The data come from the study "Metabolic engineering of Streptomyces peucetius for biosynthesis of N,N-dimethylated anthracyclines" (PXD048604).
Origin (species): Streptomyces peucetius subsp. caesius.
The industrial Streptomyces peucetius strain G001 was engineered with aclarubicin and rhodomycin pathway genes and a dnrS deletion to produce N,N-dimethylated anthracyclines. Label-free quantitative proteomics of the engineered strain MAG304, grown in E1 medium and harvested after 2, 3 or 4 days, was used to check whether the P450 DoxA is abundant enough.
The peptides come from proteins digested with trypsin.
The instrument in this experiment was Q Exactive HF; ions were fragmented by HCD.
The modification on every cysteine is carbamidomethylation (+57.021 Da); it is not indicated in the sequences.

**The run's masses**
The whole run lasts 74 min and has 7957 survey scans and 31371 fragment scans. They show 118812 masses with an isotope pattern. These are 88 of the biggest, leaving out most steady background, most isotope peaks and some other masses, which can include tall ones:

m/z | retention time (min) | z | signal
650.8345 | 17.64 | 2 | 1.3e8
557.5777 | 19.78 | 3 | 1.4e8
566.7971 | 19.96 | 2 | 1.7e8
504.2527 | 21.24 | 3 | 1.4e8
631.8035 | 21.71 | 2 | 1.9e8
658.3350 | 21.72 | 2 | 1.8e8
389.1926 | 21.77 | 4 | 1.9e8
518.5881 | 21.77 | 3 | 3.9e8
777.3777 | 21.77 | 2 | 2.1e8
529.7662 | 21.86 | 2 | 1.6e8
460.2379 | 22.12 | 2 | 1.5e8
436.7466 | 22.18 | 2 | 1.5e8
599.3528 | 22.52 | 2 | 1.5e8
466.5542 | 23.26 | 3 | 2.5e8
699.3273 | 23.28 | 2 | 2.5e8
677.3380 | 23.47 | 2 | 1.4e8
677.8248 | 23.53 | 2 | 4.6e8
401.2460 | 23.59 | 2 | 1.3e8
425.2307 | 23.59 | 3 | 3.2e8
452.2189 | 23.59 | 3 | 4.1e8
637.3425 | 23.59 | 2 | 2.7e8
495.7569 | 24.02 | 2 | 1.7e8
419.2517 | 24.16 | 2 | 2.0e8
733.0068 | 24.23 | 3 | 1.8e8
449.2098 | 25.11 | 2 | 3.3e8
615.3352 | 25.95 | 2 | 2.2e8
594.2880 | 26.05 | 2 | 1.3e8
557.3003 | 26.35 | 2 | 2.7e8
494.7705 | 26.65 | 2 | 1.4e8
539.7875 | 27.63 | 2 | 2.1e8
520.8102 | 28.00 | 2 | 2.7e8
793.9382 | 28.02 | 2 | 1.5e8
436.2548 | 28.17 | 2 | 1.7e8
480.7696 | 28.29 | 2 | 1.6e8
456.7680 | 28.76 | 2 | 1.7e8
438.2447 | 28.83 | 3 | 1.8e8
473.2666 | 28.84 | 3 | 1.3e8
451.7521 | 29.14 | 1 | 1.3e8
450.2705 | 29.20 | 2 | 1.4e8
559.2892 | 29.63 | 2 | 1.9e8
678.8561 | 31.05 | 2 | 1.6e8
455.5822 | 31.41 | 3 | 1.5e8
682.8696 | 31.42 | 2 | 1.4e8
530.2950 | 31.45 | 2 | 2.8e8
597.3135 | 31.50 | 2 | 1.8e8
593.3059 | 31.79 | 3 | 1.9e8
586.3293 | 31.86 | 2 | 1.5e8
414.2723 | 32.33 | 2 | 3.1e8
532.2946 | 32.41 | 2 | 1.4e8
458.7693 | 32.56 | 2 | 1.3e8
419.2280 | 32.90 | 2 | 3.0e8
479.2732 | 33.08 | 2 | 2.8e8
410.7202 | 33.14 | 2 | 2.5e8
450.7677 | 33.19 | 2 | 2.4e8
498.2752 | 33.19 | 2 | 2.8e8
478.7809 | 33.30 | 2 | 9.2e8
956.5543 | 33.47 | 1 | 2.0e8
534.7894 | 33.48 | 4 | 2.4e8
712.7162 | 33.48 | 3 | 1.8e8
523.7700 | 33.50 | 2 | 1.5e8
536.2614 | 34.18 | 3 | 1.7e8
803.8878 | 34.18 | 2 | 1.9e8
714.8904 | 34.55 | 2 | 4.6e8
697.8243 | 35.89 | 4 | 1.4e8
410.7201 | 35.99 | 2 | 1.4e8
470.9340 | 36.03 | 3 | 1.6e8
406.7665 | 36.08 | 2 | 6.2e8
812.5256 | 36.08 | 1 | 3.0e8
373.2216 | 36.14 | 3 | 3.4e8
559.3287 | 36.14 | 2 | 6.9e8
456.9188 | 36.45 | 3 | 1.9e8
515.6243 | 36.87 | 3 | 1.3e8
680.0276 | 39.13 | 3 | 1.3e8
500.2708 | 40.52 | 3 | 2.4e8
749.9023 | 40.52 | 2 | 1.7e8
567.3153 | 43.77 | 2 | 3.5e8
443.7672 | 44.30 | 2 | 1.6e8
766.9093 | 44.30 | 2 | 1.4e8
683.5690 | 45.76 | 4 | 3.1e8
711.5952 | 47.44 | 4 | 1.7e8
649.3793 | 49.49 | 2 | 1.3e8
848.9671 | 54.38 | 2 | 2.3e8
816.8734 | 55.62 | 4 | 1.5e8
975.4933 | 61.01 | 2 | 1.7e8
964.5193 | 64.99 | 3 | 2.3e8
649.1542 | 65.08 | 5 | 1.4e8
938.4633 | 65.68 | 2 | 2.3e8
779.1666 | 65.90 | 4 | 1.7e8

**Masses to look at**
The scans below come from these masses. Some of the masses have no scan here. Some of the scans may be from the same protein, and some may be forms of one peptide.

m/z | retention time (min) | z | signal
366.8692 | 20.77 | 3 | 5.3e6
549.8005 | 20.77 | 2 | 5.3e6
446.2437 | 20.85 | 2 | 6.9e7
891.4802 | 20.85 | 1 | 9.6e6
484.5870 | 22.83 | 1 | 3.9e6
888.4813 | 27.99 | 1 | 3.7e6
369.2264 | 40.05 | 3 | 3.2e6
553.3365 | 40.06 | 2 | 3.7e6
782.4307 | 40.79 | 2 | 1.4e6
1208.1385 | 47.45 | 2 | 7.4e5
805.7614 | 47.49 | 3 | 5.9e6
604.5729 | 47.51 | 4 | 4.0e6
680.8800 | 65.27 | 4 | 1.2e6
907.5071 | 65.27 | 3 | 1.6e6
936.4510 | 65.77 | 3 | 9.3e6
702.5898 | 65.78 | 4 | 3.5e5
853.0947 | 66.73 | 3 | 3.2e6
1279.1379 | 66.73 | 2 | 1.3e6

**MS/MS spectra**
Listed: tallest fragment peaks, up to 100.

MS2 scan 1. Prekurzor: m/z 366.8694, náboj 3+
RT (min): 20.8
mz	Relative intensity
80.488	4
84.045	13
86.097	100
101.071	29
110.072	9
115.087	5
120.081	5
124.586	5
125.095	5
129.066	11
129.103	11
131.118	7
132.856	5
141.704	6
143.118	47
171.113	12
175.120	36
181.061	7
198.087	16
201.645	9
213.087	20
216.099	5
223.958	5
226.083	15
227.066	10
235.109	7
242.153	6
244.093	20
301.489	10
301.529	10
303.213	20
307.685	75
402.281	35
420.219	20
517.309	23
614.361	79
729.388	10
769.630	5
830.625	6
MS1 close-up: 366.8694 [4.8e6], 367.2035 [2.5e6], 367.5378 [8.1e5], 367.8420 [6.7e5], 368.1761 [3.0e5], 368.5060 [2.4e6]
First choice: AGIQDPDVKR, very high
Source protein: Aminoacyltransferase (OGH68_18515, A0ABY6I980)
Assigned peaks: 175.12 -> y1, 303.21 -> y2, 402.28 -> y3, 201.65 -> y3++, 517.31 -> y4, 614.36 -> y5, 307.69 -> y5++, 729.39 -> y6, 129.07 -> b2, 242.15 -> b3, 420.22 -> y7-H2O++, 101.07 -> a2, 143.12 -> internal GI-CO, 171.11 -> internal GI, 213.09 -> internal DP, 216.10 -> internal QD-CO, 244.09 -> internal QD, 84.05 -> immonium Q-NH3, 86.10 -> immonium L/I

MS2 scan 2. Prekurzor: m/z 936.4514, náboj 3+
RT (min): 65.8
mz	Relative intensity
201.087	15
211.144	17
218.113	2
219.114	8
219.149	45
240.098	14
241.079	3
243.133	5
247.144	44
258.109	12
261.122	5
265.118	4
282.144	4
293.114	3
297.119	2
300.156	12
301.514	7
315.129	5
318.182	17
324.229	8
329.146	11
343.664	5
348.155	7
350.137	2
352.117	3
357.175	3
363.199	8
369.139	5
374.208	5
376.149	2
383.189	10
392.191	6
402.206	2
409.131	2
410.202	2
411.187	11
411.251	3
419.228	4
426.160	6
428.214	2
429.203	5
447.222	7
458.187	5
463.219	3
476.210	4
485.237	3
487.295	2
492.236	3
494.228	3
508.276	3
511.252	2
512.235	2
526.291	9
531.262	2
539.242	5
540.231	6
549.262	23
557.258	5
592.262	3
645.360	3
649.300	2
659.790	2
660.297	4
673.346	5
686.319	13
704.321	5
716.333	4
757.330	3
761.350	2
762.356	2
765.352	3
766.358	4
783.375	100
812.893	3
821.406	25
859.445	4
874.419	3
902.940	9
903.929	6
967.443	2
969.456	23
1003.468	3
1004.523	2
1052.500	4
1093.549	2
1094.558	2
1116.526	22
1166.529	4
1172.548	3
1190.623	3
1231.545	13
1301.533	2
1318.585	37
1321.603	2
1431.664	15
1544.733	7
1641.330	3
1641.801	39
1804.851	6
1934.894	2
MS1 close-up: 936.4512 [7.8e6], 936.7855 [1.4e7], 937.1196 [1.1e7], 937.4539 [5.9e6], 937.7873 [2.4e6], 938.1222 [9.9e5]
First choice: VFAEQEGLEYPLLSDFWPHGETSR, very high
Assigned peaks: 363.20 -> y3, 492.24 -> y4, 549.26 -> y5, 686.32 -> y6, 343.66 -> y6++, 783.38 -> y7, 392.19 -> y7++, 969.46 -> y8, 485.24 -> y8++, 1116.53 -> y9, 1231.55 -> y10, 1318.59 -> y11, 659.79 -> y11++, 1431.66 -> y12, 716.33 -> y12++, 1544.73 -> y13, 1641.80 -> y14, 821.41 -> y14++, 1804.85 -> y15, 902.94 -> y15++, 967.44 -> y16++, 1052.50 -> y18++, 247.14 -> b2, 318.18 -> b3, 447.22 -> b4, 704.32 -> b6, 761.35 -> b7, 874.42 -> b8, 1003.47 -> b9, 1166.53 -> b10, 531.26 -> y5-H2O, 765.35 -> y7-H2O, 766.36 -> y7-NH3, 383.19 -> y7-H2O++, 1301.53 -> y11-NH3, 812.89 -> y14-NH3++, 1172.55 -> y20-NH3++, 219.15 -> a2, 419.23 -> a4, 201.09 -> internal AE, 211.14 -> internal PL, 219.11 -> internal FA, 240.10 -> internal EQ-H2O, 243.13 -> internal LE, 258.11 -> internal EQ, 261.12 -> internal YP, 265.12 -> internal EY-CO, 282.14 -> internal EGL-H2O, 293.11 -> internal EY, 297.12 -> internal QEG-H2O, 300.16 -> internal EGL, 315.13 -> internal QEG, 324.23 -> internal PLL, 329.15 -> internal AEQ, 348.16 -> internal FAE, 374.21 -> internal YPL, 428.21 -> internal QEGL, 458.19 -> internal AEQE, 463.22 -> internal GLEY, 476.21 -> internal FAEQ, 660.30 -> y11++ M+1

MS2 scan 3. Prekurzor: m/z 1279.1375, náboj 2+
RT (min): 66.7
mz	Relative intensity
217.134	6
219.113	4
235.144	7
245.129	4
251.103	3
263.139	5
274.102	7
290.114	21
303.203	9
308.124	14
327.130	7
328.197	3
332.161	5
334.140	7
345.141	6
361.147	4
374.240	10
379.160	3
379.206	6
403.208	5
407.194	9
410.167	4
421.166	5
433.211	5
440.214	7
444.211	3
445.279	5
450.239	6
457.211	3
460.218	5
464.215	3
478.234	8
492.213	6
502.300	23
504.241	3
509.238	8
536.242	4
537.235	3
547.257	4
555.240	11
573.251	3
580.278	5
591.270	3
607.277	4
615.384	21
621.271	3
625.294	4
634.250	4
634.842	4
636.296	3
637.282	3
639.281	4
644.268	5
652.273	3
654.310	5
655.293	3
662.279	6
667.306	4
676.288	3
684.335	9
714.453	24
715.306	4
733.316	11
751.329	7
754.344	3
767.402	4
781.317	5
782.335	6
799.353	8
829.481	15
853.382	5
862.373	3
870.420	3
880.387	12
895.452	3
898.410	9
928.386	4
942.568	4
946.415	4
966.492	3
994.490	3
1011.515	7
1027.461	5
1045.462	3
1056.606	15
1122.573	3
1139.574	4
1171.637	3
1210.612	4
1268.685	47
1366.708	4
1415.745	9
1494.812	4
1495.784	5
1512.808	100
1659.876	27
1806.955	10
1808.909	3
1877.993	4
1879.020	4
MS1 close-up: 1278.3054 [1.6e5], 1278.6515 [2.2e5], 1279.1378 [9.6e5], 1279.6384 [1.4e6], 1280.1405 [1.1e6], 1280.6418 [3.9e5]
First choice: GSYVASDAFFPFPDNIDVLGAAGVK, very high
Assigned peaks: 303.20 -> y3, 374.24 -> y4, 445.28 -> y5, 502.30 -> y6, 615.38 -> y7, 714.45 -> y8, 829.48 -> y9, 942.57 -> y10, 1056.61 -> y11, 1171.64 -> y12, 1268.69 -> y13, 634.84 -> y13++, 1415.75 -> y14, 1512.81 -> y15, 1659.88 -> y16, 1806.96 -> y17, 1877.99 -> y18, 308.12 -> b3, 407.19 -> b4, 478.23 -> b5, 751.33 -> b8, 1045.46 -> b10, 1494.81 -> y15-H2O, 1495.78 -> y15-NH3, 290.11 -> b3-H2O, 460.22 -> b5-H2O, 547.26 -> b6-H2O, 662.28 -> b7-H2O, 733.32 -> b8-H2O, 880.39 -> b9-H2O, 1027.46 -> b10-H2O, 450.24 -> a5, 217.13 -> internal FP-CO, 219.11 -> internal AF, 235.14 -> internal YV-CO, 245.13 -> internal FP, 251.10 -> internal SY, 263.14 -> internal YV, 274.10 -> internal ASD, 327.13 -> internal PDN, 334.14 -> internal DAF, 345.14 -> internal ASDA, 440.21 -> internal PDNI, 457.21 -> internal PFPD, 555.24 -> internal PDNID, 654.31 -> internal PDNIDV, 684.34 -> internal PFPDNI

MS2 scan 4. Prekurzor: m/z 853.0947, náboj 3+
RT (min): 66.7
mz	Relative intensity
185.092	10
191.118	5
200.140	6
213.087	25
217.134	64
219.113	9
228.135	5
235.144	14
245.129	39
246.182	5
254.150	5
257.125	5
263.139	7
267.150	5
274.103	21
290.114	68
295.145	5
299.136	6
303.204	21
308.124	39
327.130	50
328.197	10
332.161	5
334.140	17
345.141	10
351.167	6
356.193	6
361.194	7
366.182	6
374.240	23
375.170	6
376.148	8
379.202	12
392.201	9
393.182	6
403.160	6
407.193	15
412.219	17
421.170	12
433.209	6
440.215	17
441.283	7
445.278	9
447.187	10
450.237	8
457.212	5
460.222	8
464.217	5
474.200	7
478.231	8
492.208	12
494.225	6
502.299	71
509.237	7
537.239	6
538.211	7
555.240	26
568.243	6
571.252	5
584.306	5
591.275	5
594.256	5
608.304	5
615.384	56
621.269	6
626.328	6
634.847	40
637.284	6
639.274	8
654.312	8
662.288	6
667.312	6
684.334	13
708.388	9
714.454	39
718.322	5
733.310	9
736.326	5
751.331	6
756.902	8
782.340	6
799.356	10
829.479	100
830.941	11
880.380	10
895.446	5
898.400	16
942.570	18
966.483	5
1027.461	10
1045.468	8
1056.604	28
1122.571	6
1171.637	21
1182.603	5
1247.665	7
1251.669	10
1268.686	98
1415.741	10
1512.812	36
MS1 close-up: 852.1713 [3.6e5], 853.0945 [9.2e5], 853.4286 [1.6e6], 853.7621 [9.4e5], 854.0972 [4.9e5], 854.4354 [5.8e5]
The same neutral mass as scan 3, in a different charge state and at about the same time. Shared peaks include that scan's y9, y10, y11, y12, y13, y13++, y14 and y15.
First choice: GSYVASDAFFPFPDNIDVLGAAGVK, very high
Assigned peaks: 246.18 -> y2, 303.20 -> y3, 374.24 -> y4, 445.28 -> y5, 502.30 -> y6, 615.38 -> y7, 714.45 -> y8, 829.48 -> y9, 942.57 -> y10, 1056.60 -> y11, 1171.64 -> y12, 1268.69 -> y13, 634.85 -> y13++, 1415.74 -> y14, 708.39 -> y14++, 1512.81 -> y15, 756.90 -> y15++, 308.12 -> b3, 407.19 -> b4, 478.23 -> b5, 751.33 -> b8, 898.40 -> b9, 1045.47 -> b10, 1251.67 -> y13-NH3, 626.33 -> y13-NH3++, 290.11 -> b3-H2O, 460.22 -> b5-H2O, 662.29 -> b7-H2O, 733.31 -> b8-H2O, 880.38 -> b9-H2O, 1027.46 -> b10-H2O, 450.24 -> a5, 185.09 -> internal PD-CO, 191.12 -> internal AF-CO, 200.14 -> internal NI-CO, 213.09 -> internal PD, 217.13 -> internal FP-CO, 219.11 -> internal AF, 228.14 -> internal NI, 235.14 -> internal YV-CO, 245.13 -> internal FP, 257.13 -> internal GAAG, 263.14 -> internal YV, 267.15 -> internal FF-CO, 274.10 -> internal ASD, 295.15 -> internal FF, 327.13 -> internal PDN, 334.14 -> internal DAF, 345.14 -> internal ASDA, 366.18 -> internal AFF, 392.20 -> internal FFP, 421.17 -> internal SDAF, 440.22 -> internal PDNI, 457.21 -> internal PFPD, 474.20 -> internal FPDN, 555.24 -> internal PDNID, 571.25 -> internal PFPDN, 654.31 -> internal PDNIDV, 684.33 -> internal PFPDNI

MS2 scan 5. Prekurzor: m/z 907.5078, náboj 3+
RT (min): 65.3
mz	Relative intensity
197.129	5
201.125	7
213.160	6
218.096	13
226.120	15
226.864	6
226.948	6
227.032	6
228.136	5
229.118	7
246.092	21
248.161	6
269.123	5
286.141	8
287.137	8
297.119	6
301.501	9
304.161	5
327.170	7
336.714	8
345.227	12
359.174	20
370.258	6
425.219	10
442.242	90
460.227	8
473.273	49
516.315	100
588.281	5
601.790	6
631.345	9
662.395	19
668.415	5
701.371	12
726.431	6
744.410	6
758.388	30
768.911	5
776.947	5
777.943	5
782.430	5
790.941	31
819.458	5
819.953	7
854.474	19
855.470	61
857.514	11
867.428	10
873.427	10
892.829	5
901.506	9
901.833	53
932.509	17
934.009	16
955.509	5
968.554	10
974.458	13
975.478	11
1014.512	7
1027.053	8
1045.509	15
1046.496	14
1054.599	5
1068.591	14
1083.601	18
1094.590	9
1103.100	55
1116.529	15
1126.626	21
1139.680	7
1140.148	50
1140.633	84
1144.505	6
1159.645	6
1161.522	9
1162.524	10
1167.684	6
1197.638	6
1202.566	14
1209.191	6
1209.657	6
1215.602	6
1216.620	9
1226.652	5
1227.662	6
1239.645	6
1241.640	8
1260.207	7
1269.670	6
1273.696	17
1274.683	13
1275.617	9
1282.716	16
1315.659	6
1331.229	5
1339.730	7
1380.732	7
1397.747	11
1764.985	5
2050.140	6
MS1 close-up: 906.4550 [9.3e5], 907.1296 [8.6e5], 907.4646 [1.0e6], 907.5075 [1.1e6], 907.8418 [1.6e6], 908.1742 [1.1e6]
First choice: RLGDLLGETLVRQEGPELLDLVER, very high
Assigned peaks: 304.16 -> y2, 516.32 -> y4, 631.35 -> y5, 857.51 -> y7, 1083.60 -> y9, 1140.63 -> y10, 1269.67 -> y11, 1397.75 -> y12, 934.01 -> y16++, 1027.05 -> y18++, 1140.15 -> y20++, 1197.64 -> y21++, 1282.72 -> y23++, 855.47 -> y23+++, 442.24 -> b4, 668.42 -> b6, 854.47 -> b8, 955.51 -> b9, 1068.59 -> b10, 1167.68 -> b11, 662.40 -> b12++, 726.43 -> b13++, 790.94 -> b14++, 819.46 -> b15++, 932.51 -> b17++, 1103.10 -> b20++, 1159.65 -> b21++, 1209.19 -> b22++, 1273.70 -> b23++, 287.14 -> y2-NH3, 968.55 -> y8-H2O, 768.91 -> y13-NH3++, 425.22 -> b4-NH3, 782.43 -> b14-NH3++, 1094.59 -> b20-NH3++, 1139.68 -> a11, 901.51 -> parent-H2O+++, 901.83 -> parent-NH3+++, 201.13 -> internal DL-CO, 213.16 -> internal LV, 229.12 -> internal DL, 286.14 -> internal LGD, 819.95 -> b15++ M+1

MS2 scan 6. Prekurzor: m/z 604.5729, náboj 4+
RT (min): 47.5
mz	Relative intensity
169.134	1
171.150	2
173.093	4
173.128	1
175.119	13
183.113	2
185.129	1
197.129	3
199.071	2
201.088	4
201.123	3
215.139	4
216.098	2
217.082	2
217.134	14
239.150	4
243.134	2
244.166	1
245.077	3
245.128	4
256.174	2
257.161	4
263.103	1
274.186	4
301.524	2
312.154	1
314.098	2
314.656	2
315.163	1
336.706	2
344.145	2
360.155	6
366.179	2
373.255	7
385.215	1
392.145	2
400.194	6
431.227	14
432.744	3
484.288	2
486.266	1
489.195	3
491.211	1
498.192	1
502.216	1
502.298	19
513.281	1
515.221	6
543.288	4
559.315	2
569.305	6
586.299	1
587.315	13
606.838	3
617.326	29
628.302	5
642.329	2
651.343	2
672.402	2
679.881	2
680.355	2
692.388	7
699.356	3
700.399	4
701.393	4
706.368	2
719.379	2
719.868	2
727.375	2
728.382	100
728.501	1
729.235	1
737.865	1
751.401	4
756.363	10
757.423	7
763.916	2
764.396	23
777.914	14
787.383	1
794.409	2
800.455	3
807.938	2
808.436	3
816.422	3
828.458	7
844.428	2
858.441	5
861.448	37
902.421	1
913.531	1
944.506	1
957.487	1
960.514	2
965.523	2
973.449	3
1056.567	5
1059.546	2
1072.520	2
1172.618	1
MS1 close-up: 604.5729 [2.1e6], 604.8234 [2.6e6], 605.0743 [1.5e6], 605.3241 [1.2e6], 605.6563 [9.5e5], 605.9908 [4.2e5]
First choice: VRETTLGALDRQDVPFDEVVR, very high
Assigned peaks: 175.12 -> y1, 274.19 -> y2, 373.26 -> y3, 502.30 -> y4, 617.33 -> y5, 764.40 -> y6, 861.45 -> y7, 431.23 -> y7++, 960.51 -> y8, 680.36 -> y11++, 737.87 -> y12++, 794.41 -> y13++, 858.44 -> y15++, 256.17 -> b2, 385.22 -> b3, 486.27 -> b4, 587.32 -> b5, 700.40 -> b6, 757.42 -> b7, 828.46 -> b8, 1056.57 -> b10, 606.84 -> b11++, 728.38 -> b13++, 777.91 -> b14++, 957.49 -> b17++, 257.16 -> y2-NH3, 484.29 -> y4-H2O, 844.43 -> y7-NH3, 239.15 -> b2-NH3, 569.31 -> b5-H2O, 719.38 -> b13-H2O++, 719.87 -> b13-NH3++, 672.40 -> a6, 169.13 -> internal VP-CO, 185.13 -> internal AL, 197.13 -> internal VP, 215.14 -> internal TL, 217.08 -> internal DE-CO, 217.13 -> internal PF-CO, 245.08 -> internal DE, 245.13 -> internal PF, 263.10 -> internal FD, 312.15 -> internal DVP, 344.15 -> internal DEV, 360.16 -> internal PFD, 392.15 -> internal FDE, 400.19 -> internal DRQ, 489.20 -> internal PFDE, 491.21 -> internal FDEV, 513.28 -> internal LDRQ, 515.22 -> internal DRQD

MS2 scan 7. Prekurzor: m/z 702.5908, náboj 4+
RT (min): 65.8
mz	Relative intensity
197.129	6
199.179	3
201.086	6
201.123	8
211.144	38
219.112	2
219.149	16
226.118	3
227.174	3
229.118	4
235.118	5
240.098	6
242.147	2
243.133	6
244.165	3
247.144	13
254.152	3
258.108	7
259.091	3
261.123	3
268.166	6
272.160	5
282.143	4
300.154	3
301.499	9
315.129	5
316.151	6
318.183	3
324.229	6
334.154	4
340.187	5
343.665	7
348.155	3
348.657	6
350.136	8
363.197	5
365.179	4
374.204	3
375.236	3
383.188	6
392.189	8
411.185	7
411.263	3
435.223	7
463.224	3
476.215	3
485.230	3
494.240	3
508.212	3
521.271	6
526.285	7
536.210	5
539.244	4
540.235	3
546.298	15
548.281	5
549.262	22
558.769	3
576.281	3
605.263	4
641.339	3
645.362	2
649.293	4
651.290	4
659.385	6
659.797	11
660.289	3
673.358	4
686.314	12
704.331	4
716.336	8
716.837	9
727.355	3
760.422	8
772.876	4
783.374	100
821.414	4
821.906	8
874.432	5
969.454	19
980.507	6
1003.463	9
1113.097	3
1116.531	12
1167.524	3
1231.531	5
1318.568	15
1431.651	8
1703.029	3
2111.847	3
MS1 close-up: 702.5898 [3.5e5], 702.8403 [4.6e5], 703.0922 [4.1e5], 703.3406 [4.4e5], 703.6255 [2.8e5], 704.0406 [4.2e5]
The same neutral mass as scan 2, in a different charge state and at about the same time. Recurring here: scan 2's y8++, y9, y10, y11, y11++, y12, y12++ and y14++.
First choice: VFAEQEGLEYPLLSDFWPHGETSR, very high
Assigned peaks: 363.20 -> y3, 549.26 -> y5, 686.31 -> y6, 343.67 -> y6++, 783.37 -> y7, 392.19 -> y7++, 969.45 -> y8, 485.23 -> y8++, 1116.53 -> y9, 558.77 -> y9++, 1231.53 -> y10, 411.19 -> y10+++, 1318.57 -> y11, 659.80 -> y11++, 1431.65 -> y12, 716.34 -> y12++, 772.88 -> y13++, 821.41 -> y14++, 247.14 -> b2, 318.18 -> b3, 704.33 -> b6, 874.43 -> b8, 1003.46 -> b9, 383.19 -> y7-H2O++, 651.29 -> y11-NH3++, 219.15 -> a2, 199.18 -> internal LL-CO, 201.09 -> internal AE, 201.12 -> internal LS, 211.14 -> internal PL, 219.11 -> internal FA, 227.17 -> internal LL, 235.12 -> internal PH, 240.10 -> internal EQ-H2O, 243.13 -> internal LE, 258.11 -> internal EQ, 261.12 -> internal YP, 282.14 -> internal EGL-H2O, 300.15 -> internal EGL, 315.13 -> internal QEG, 316.15 -> internal LSD, 324.23 -> internal PLL, 334.15 -> internal FW, 348.16 -> internal FAE, 350.14 -> internal SDF, 374.20 -> internal YPL, 411.26 -> internal PLLS, 476.22 -> internal FAEQ, 526.29 -> internal PLLSD, 536.21 -> internal SDFW, 673.36 -> internal PLLSDF, 716.84 -> y12++ M+1

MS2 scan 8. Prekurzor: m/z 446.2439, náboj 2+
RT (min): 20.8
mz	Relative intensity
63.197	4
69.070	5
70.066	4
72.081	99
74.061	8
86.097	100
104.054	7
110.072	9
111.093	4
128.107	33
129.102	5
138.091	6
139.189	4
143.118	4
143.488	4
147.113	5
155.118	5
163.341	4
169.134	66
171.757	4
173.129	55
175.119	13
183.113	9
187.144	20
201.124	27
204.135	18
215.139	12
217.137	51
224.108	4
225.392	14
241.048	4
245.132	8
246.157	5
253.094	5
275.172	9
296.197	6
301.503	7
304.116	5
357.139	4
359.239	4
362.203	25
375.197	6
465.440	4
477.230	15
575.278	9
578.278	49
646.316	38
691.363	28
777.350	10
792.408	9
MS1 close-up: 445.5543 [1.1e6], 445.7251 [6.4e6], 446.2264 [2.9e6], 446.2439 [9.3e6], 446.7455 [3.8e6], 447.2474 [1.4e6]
First choice: VTITDSAGK, very high
Assigned peaks: 147.11 -> y1, 204.14 -> y2, 275.17 -> y3, 362.20 -> y4, 477.23 -> y5, 578.28 -> y6, 691.36 -> y7, 792.41 -> y8, 201.12 -> b2, 129.10 -> y1-H2O, 183.11 -> b2-H2O, 296.20 -> b3-H2O, 173.13 -> a2, 187.14 -> internal TI-CO, 215.14 -> internal TI, 304.12 -> internal TDS, 72.08 -> immonium V, 74.06 -> immonium T, 86.10 -> immonium L/I

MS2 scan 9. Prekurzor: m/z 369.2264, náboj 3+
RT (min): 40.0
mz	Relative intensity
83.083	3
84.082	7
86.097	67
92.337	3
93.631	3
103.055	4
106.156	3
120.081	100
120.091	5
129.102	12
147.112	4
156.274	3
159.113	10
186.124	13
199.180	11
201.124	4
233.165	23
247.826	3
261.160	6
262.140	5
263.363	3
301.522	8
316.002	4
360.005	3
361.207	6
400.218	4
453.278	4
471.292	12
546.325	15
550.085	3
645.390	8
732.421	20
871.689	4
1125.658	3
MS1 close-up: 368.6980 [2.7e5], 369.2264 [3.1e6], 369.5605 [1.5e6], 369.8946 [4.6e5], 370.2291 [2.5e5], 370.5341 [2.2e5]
First choice: FLISVGKVDK, very high
Assigned peaks: 147.11 -> y1, 262.14 -> y2, 361.21 -> y3, 546.33 -> y5, 645.39 -> y6, 732.42 -> y7, 261.16 -> b2, 129.10 -> y1-H2O, 471.29 -> y4-H2O, 233.17 -> a2, 186.12 -> internal GK, 201.12 -> internal IS, 400.22 -> internal GKVD, 84.08 -> immonium K-NH3, 86.10 -> immonium L/I, 120.08 -> immonium F

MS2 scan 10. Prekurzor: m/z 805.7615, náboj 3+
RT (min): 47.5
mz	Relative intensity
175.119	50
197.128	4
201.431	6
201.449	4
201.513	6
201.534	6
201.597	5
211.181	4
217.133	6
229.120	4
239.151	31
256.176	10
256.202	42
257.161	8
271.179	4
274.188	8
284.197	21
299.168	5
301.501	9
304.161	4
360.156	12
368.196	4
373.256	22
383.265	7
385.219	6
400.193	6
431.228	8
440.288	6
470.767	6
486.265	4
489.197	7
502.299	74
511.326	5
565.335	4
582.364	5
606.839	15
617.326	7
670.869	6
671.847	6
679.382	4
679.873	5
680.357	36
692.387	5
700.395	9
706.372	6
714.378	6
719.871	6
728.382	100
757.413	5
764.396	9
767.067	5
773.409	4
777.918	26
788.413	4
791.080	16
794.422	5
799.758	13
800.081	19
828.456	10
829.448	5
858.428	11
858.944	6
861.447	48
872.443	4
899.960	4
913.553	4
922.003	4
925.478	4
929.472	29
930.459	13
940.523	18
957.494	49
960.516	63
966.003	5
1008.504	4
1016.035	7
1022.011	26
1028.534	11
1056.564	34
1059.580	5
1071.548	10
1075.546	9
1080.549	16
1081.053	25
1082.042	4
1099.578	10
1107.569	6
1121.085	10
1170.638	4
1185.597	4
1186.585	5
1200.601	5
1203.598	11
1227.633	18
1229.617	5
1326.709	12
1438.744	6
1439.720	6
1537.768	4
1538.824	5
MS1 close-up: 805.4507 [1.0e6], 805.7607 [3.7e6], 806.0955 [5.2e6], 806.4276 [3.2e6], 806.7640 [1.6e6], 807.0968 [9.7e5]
Same neutral mass as scan 6, in a different charge state and at about the same time. The peaks in common include scan 6's y5, y6, y7, y7++, y8, y11++, y13++ and y15++.
First choice: VRETTLGALDRQDVPFDEVVR, very high
Assigned peaks: 175.12 -> y1, 274.19 -> y2, 373.26 -> y3, 502.30 -> y4, 617.33 -> y5, 764.40 -> y6, 861.45 -> y7, 431.23 -> y7++, 960.52 -> y8, 1075.55 -> y9, 1203.60 -> y10, 680.36 -> y11++, 794.42 -> y13++, 858.43 -> y15++, 1016.04 -> y18++, 1080.55 -> y19++, 256.18 -> b2, 385.22 -> b3, 486.27 -> b4, 700.40 -> b6, 757.41 -> b7, 828.46 -> b8, 1056.56 -> b10, 606.84 -> b11++, 670.87 -> b12++, 728.38 -> b13++, 777.92 -> b14++, 957.49 -> b17++, 1022.01 -> b18++, 1071.55 -> b19++, 1121.09 -> b20++, 257.16 -> y2-NH3, 1185.60 -> y10-H2O, 1186.59 -> y10-NH3, 671.85 -> y11-NH3++, 239.15 -> b2-NH3, 368.20 -> b3-NH3, 1438.74 -> b13-NH3, 719.87 -> b13-NH3++, 799.76 -> parent-H2O+++, 800.08 -> parent-NH3+++, 197.13 -> internal VP, 229.12 -> internal LD, 360.16 -> internal PFD, 400.19 -> internal DRQ, 489.20 -> internal PFDE, 1081.05 -> y19++ M+1

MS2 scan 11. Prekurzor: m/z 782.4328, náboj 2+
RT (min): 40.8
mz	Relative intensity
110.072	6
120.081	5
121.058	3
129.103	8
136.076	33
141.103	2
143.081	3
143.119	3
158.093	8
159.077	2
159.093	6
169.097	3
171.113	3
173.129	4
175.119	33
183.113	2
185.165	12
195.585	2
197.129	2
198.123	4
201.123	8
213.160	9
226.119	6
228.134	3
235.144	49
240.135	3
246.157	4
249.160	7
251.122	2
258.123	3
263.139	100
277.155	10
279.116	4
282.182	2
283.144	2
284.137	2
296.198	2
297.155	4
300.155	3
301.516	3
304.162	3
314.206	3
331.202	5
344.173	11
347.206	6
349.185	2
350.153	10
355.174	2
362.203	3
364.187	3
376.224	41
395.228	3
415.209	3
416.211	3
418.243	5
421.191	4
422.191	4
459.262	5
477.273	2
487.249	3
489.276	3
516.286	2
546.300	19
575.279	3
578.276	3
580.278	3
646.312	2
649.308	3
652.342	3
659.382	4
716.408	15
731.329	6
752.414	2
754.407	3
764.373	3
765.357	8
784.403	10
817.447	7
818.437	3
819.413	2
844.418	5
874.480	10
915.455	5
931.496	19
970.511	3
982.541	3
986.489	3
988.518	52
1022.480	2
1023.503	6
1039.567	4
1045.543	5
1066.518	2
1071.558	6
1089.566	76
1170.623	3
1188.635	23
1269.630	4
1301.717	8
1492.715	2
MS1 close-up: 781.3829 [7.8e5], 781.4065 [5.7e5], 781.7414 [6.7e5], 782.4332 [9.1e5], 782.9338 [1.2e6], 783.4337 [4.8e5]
First choice: VYLVTGGGTGIGAATAR, very high
Assigned peaks: 175.12 -> y1, 246.16 -> y2, 347.21 -> y3, 418.24 -> y4, 489.28 -> y5, 546.30 -> y6, 659.38 -> y7, 716.41 -> y8, 817.45 -> y9, 874.48 -> y10, 931.50 -> y11, 988.52 -> y12, 1089.57 -> y13, 1188.64 -> y14, 1301.72 -> y15, 263.14 -> b2, 376.22 -> b3, 158.09 -> y1-NH3, 970.51 -> y12-H2O, 1071.56 -> y13-H2O, 1170.62 -> y14-H2O, 235.14 -> a2, 143.08 -> internal AA, 143.12 -> internal GI-CO, 159.08 -> internal TG, 171.11 -> internal GI, 173.13 -> internal VT-CO, 183.11 -> internal VT-H2O, 185.17 -> internal LV-CO, 201.12 -> internal VT, 213.16 -> internal LV, 228.13 -> internal GIG, 249.16 -> internal YL-CO, 277.16 -> internal YL, 296.20 -> internal LVT-H2O, 314.21 -> internal LVT, 477.27 -> internal YLVT, 136.08 -> immonium Y

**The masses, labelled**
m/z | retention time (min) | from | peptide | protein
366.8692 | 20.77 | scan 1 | AGIQDPDVKR | Aminoacyltransferase (A0ABY6I980)
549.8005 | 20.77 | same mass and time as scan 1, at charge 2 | AGIQDPDVKR | Aminoacyltransferase (A0ABY6I980)
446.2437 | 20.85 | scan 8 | VTITDSAGK | -
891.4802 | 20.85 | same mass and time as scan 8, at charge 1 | VTITDSAGK | -
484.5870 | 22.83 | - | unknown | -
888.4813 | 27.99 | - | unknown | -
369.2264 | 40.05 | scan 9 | FLISVGKVDK | -
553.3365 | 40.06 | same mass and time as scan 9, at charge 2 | FLISVGKVDK | -
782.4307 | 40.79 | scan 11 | VYLVTGGGTGIGAATAR | -
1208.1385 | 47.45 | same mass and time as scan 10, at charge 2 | VRETTLGALDRQDVPFDEVVR | -
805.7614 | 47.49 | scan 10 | VRETTLGALDRQDVPFDEVVR | -
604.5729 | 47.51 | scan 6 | VRETTLGALDRQDVPFDEVVR | -
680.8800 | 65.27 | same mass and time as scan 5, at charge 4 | RLGDLLGETLVRQEGPELLDLVER | -
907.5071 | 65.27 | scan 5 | RLGDLLGETLVRQEGPELLDLVER | -
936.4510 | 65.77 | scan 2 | VFAEQEGLEYPLLSDFWPHGETSR | -
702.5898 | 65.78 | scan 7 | VFAEQEGLEYPLLSDFWPHGETSR | -
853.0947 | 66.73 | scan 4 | GSYVASDAFFPFPDNIDVLGAAGVK | -
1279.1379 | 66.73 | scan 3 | GSYVASDAFFPFPDNIDVLGAAGVK | -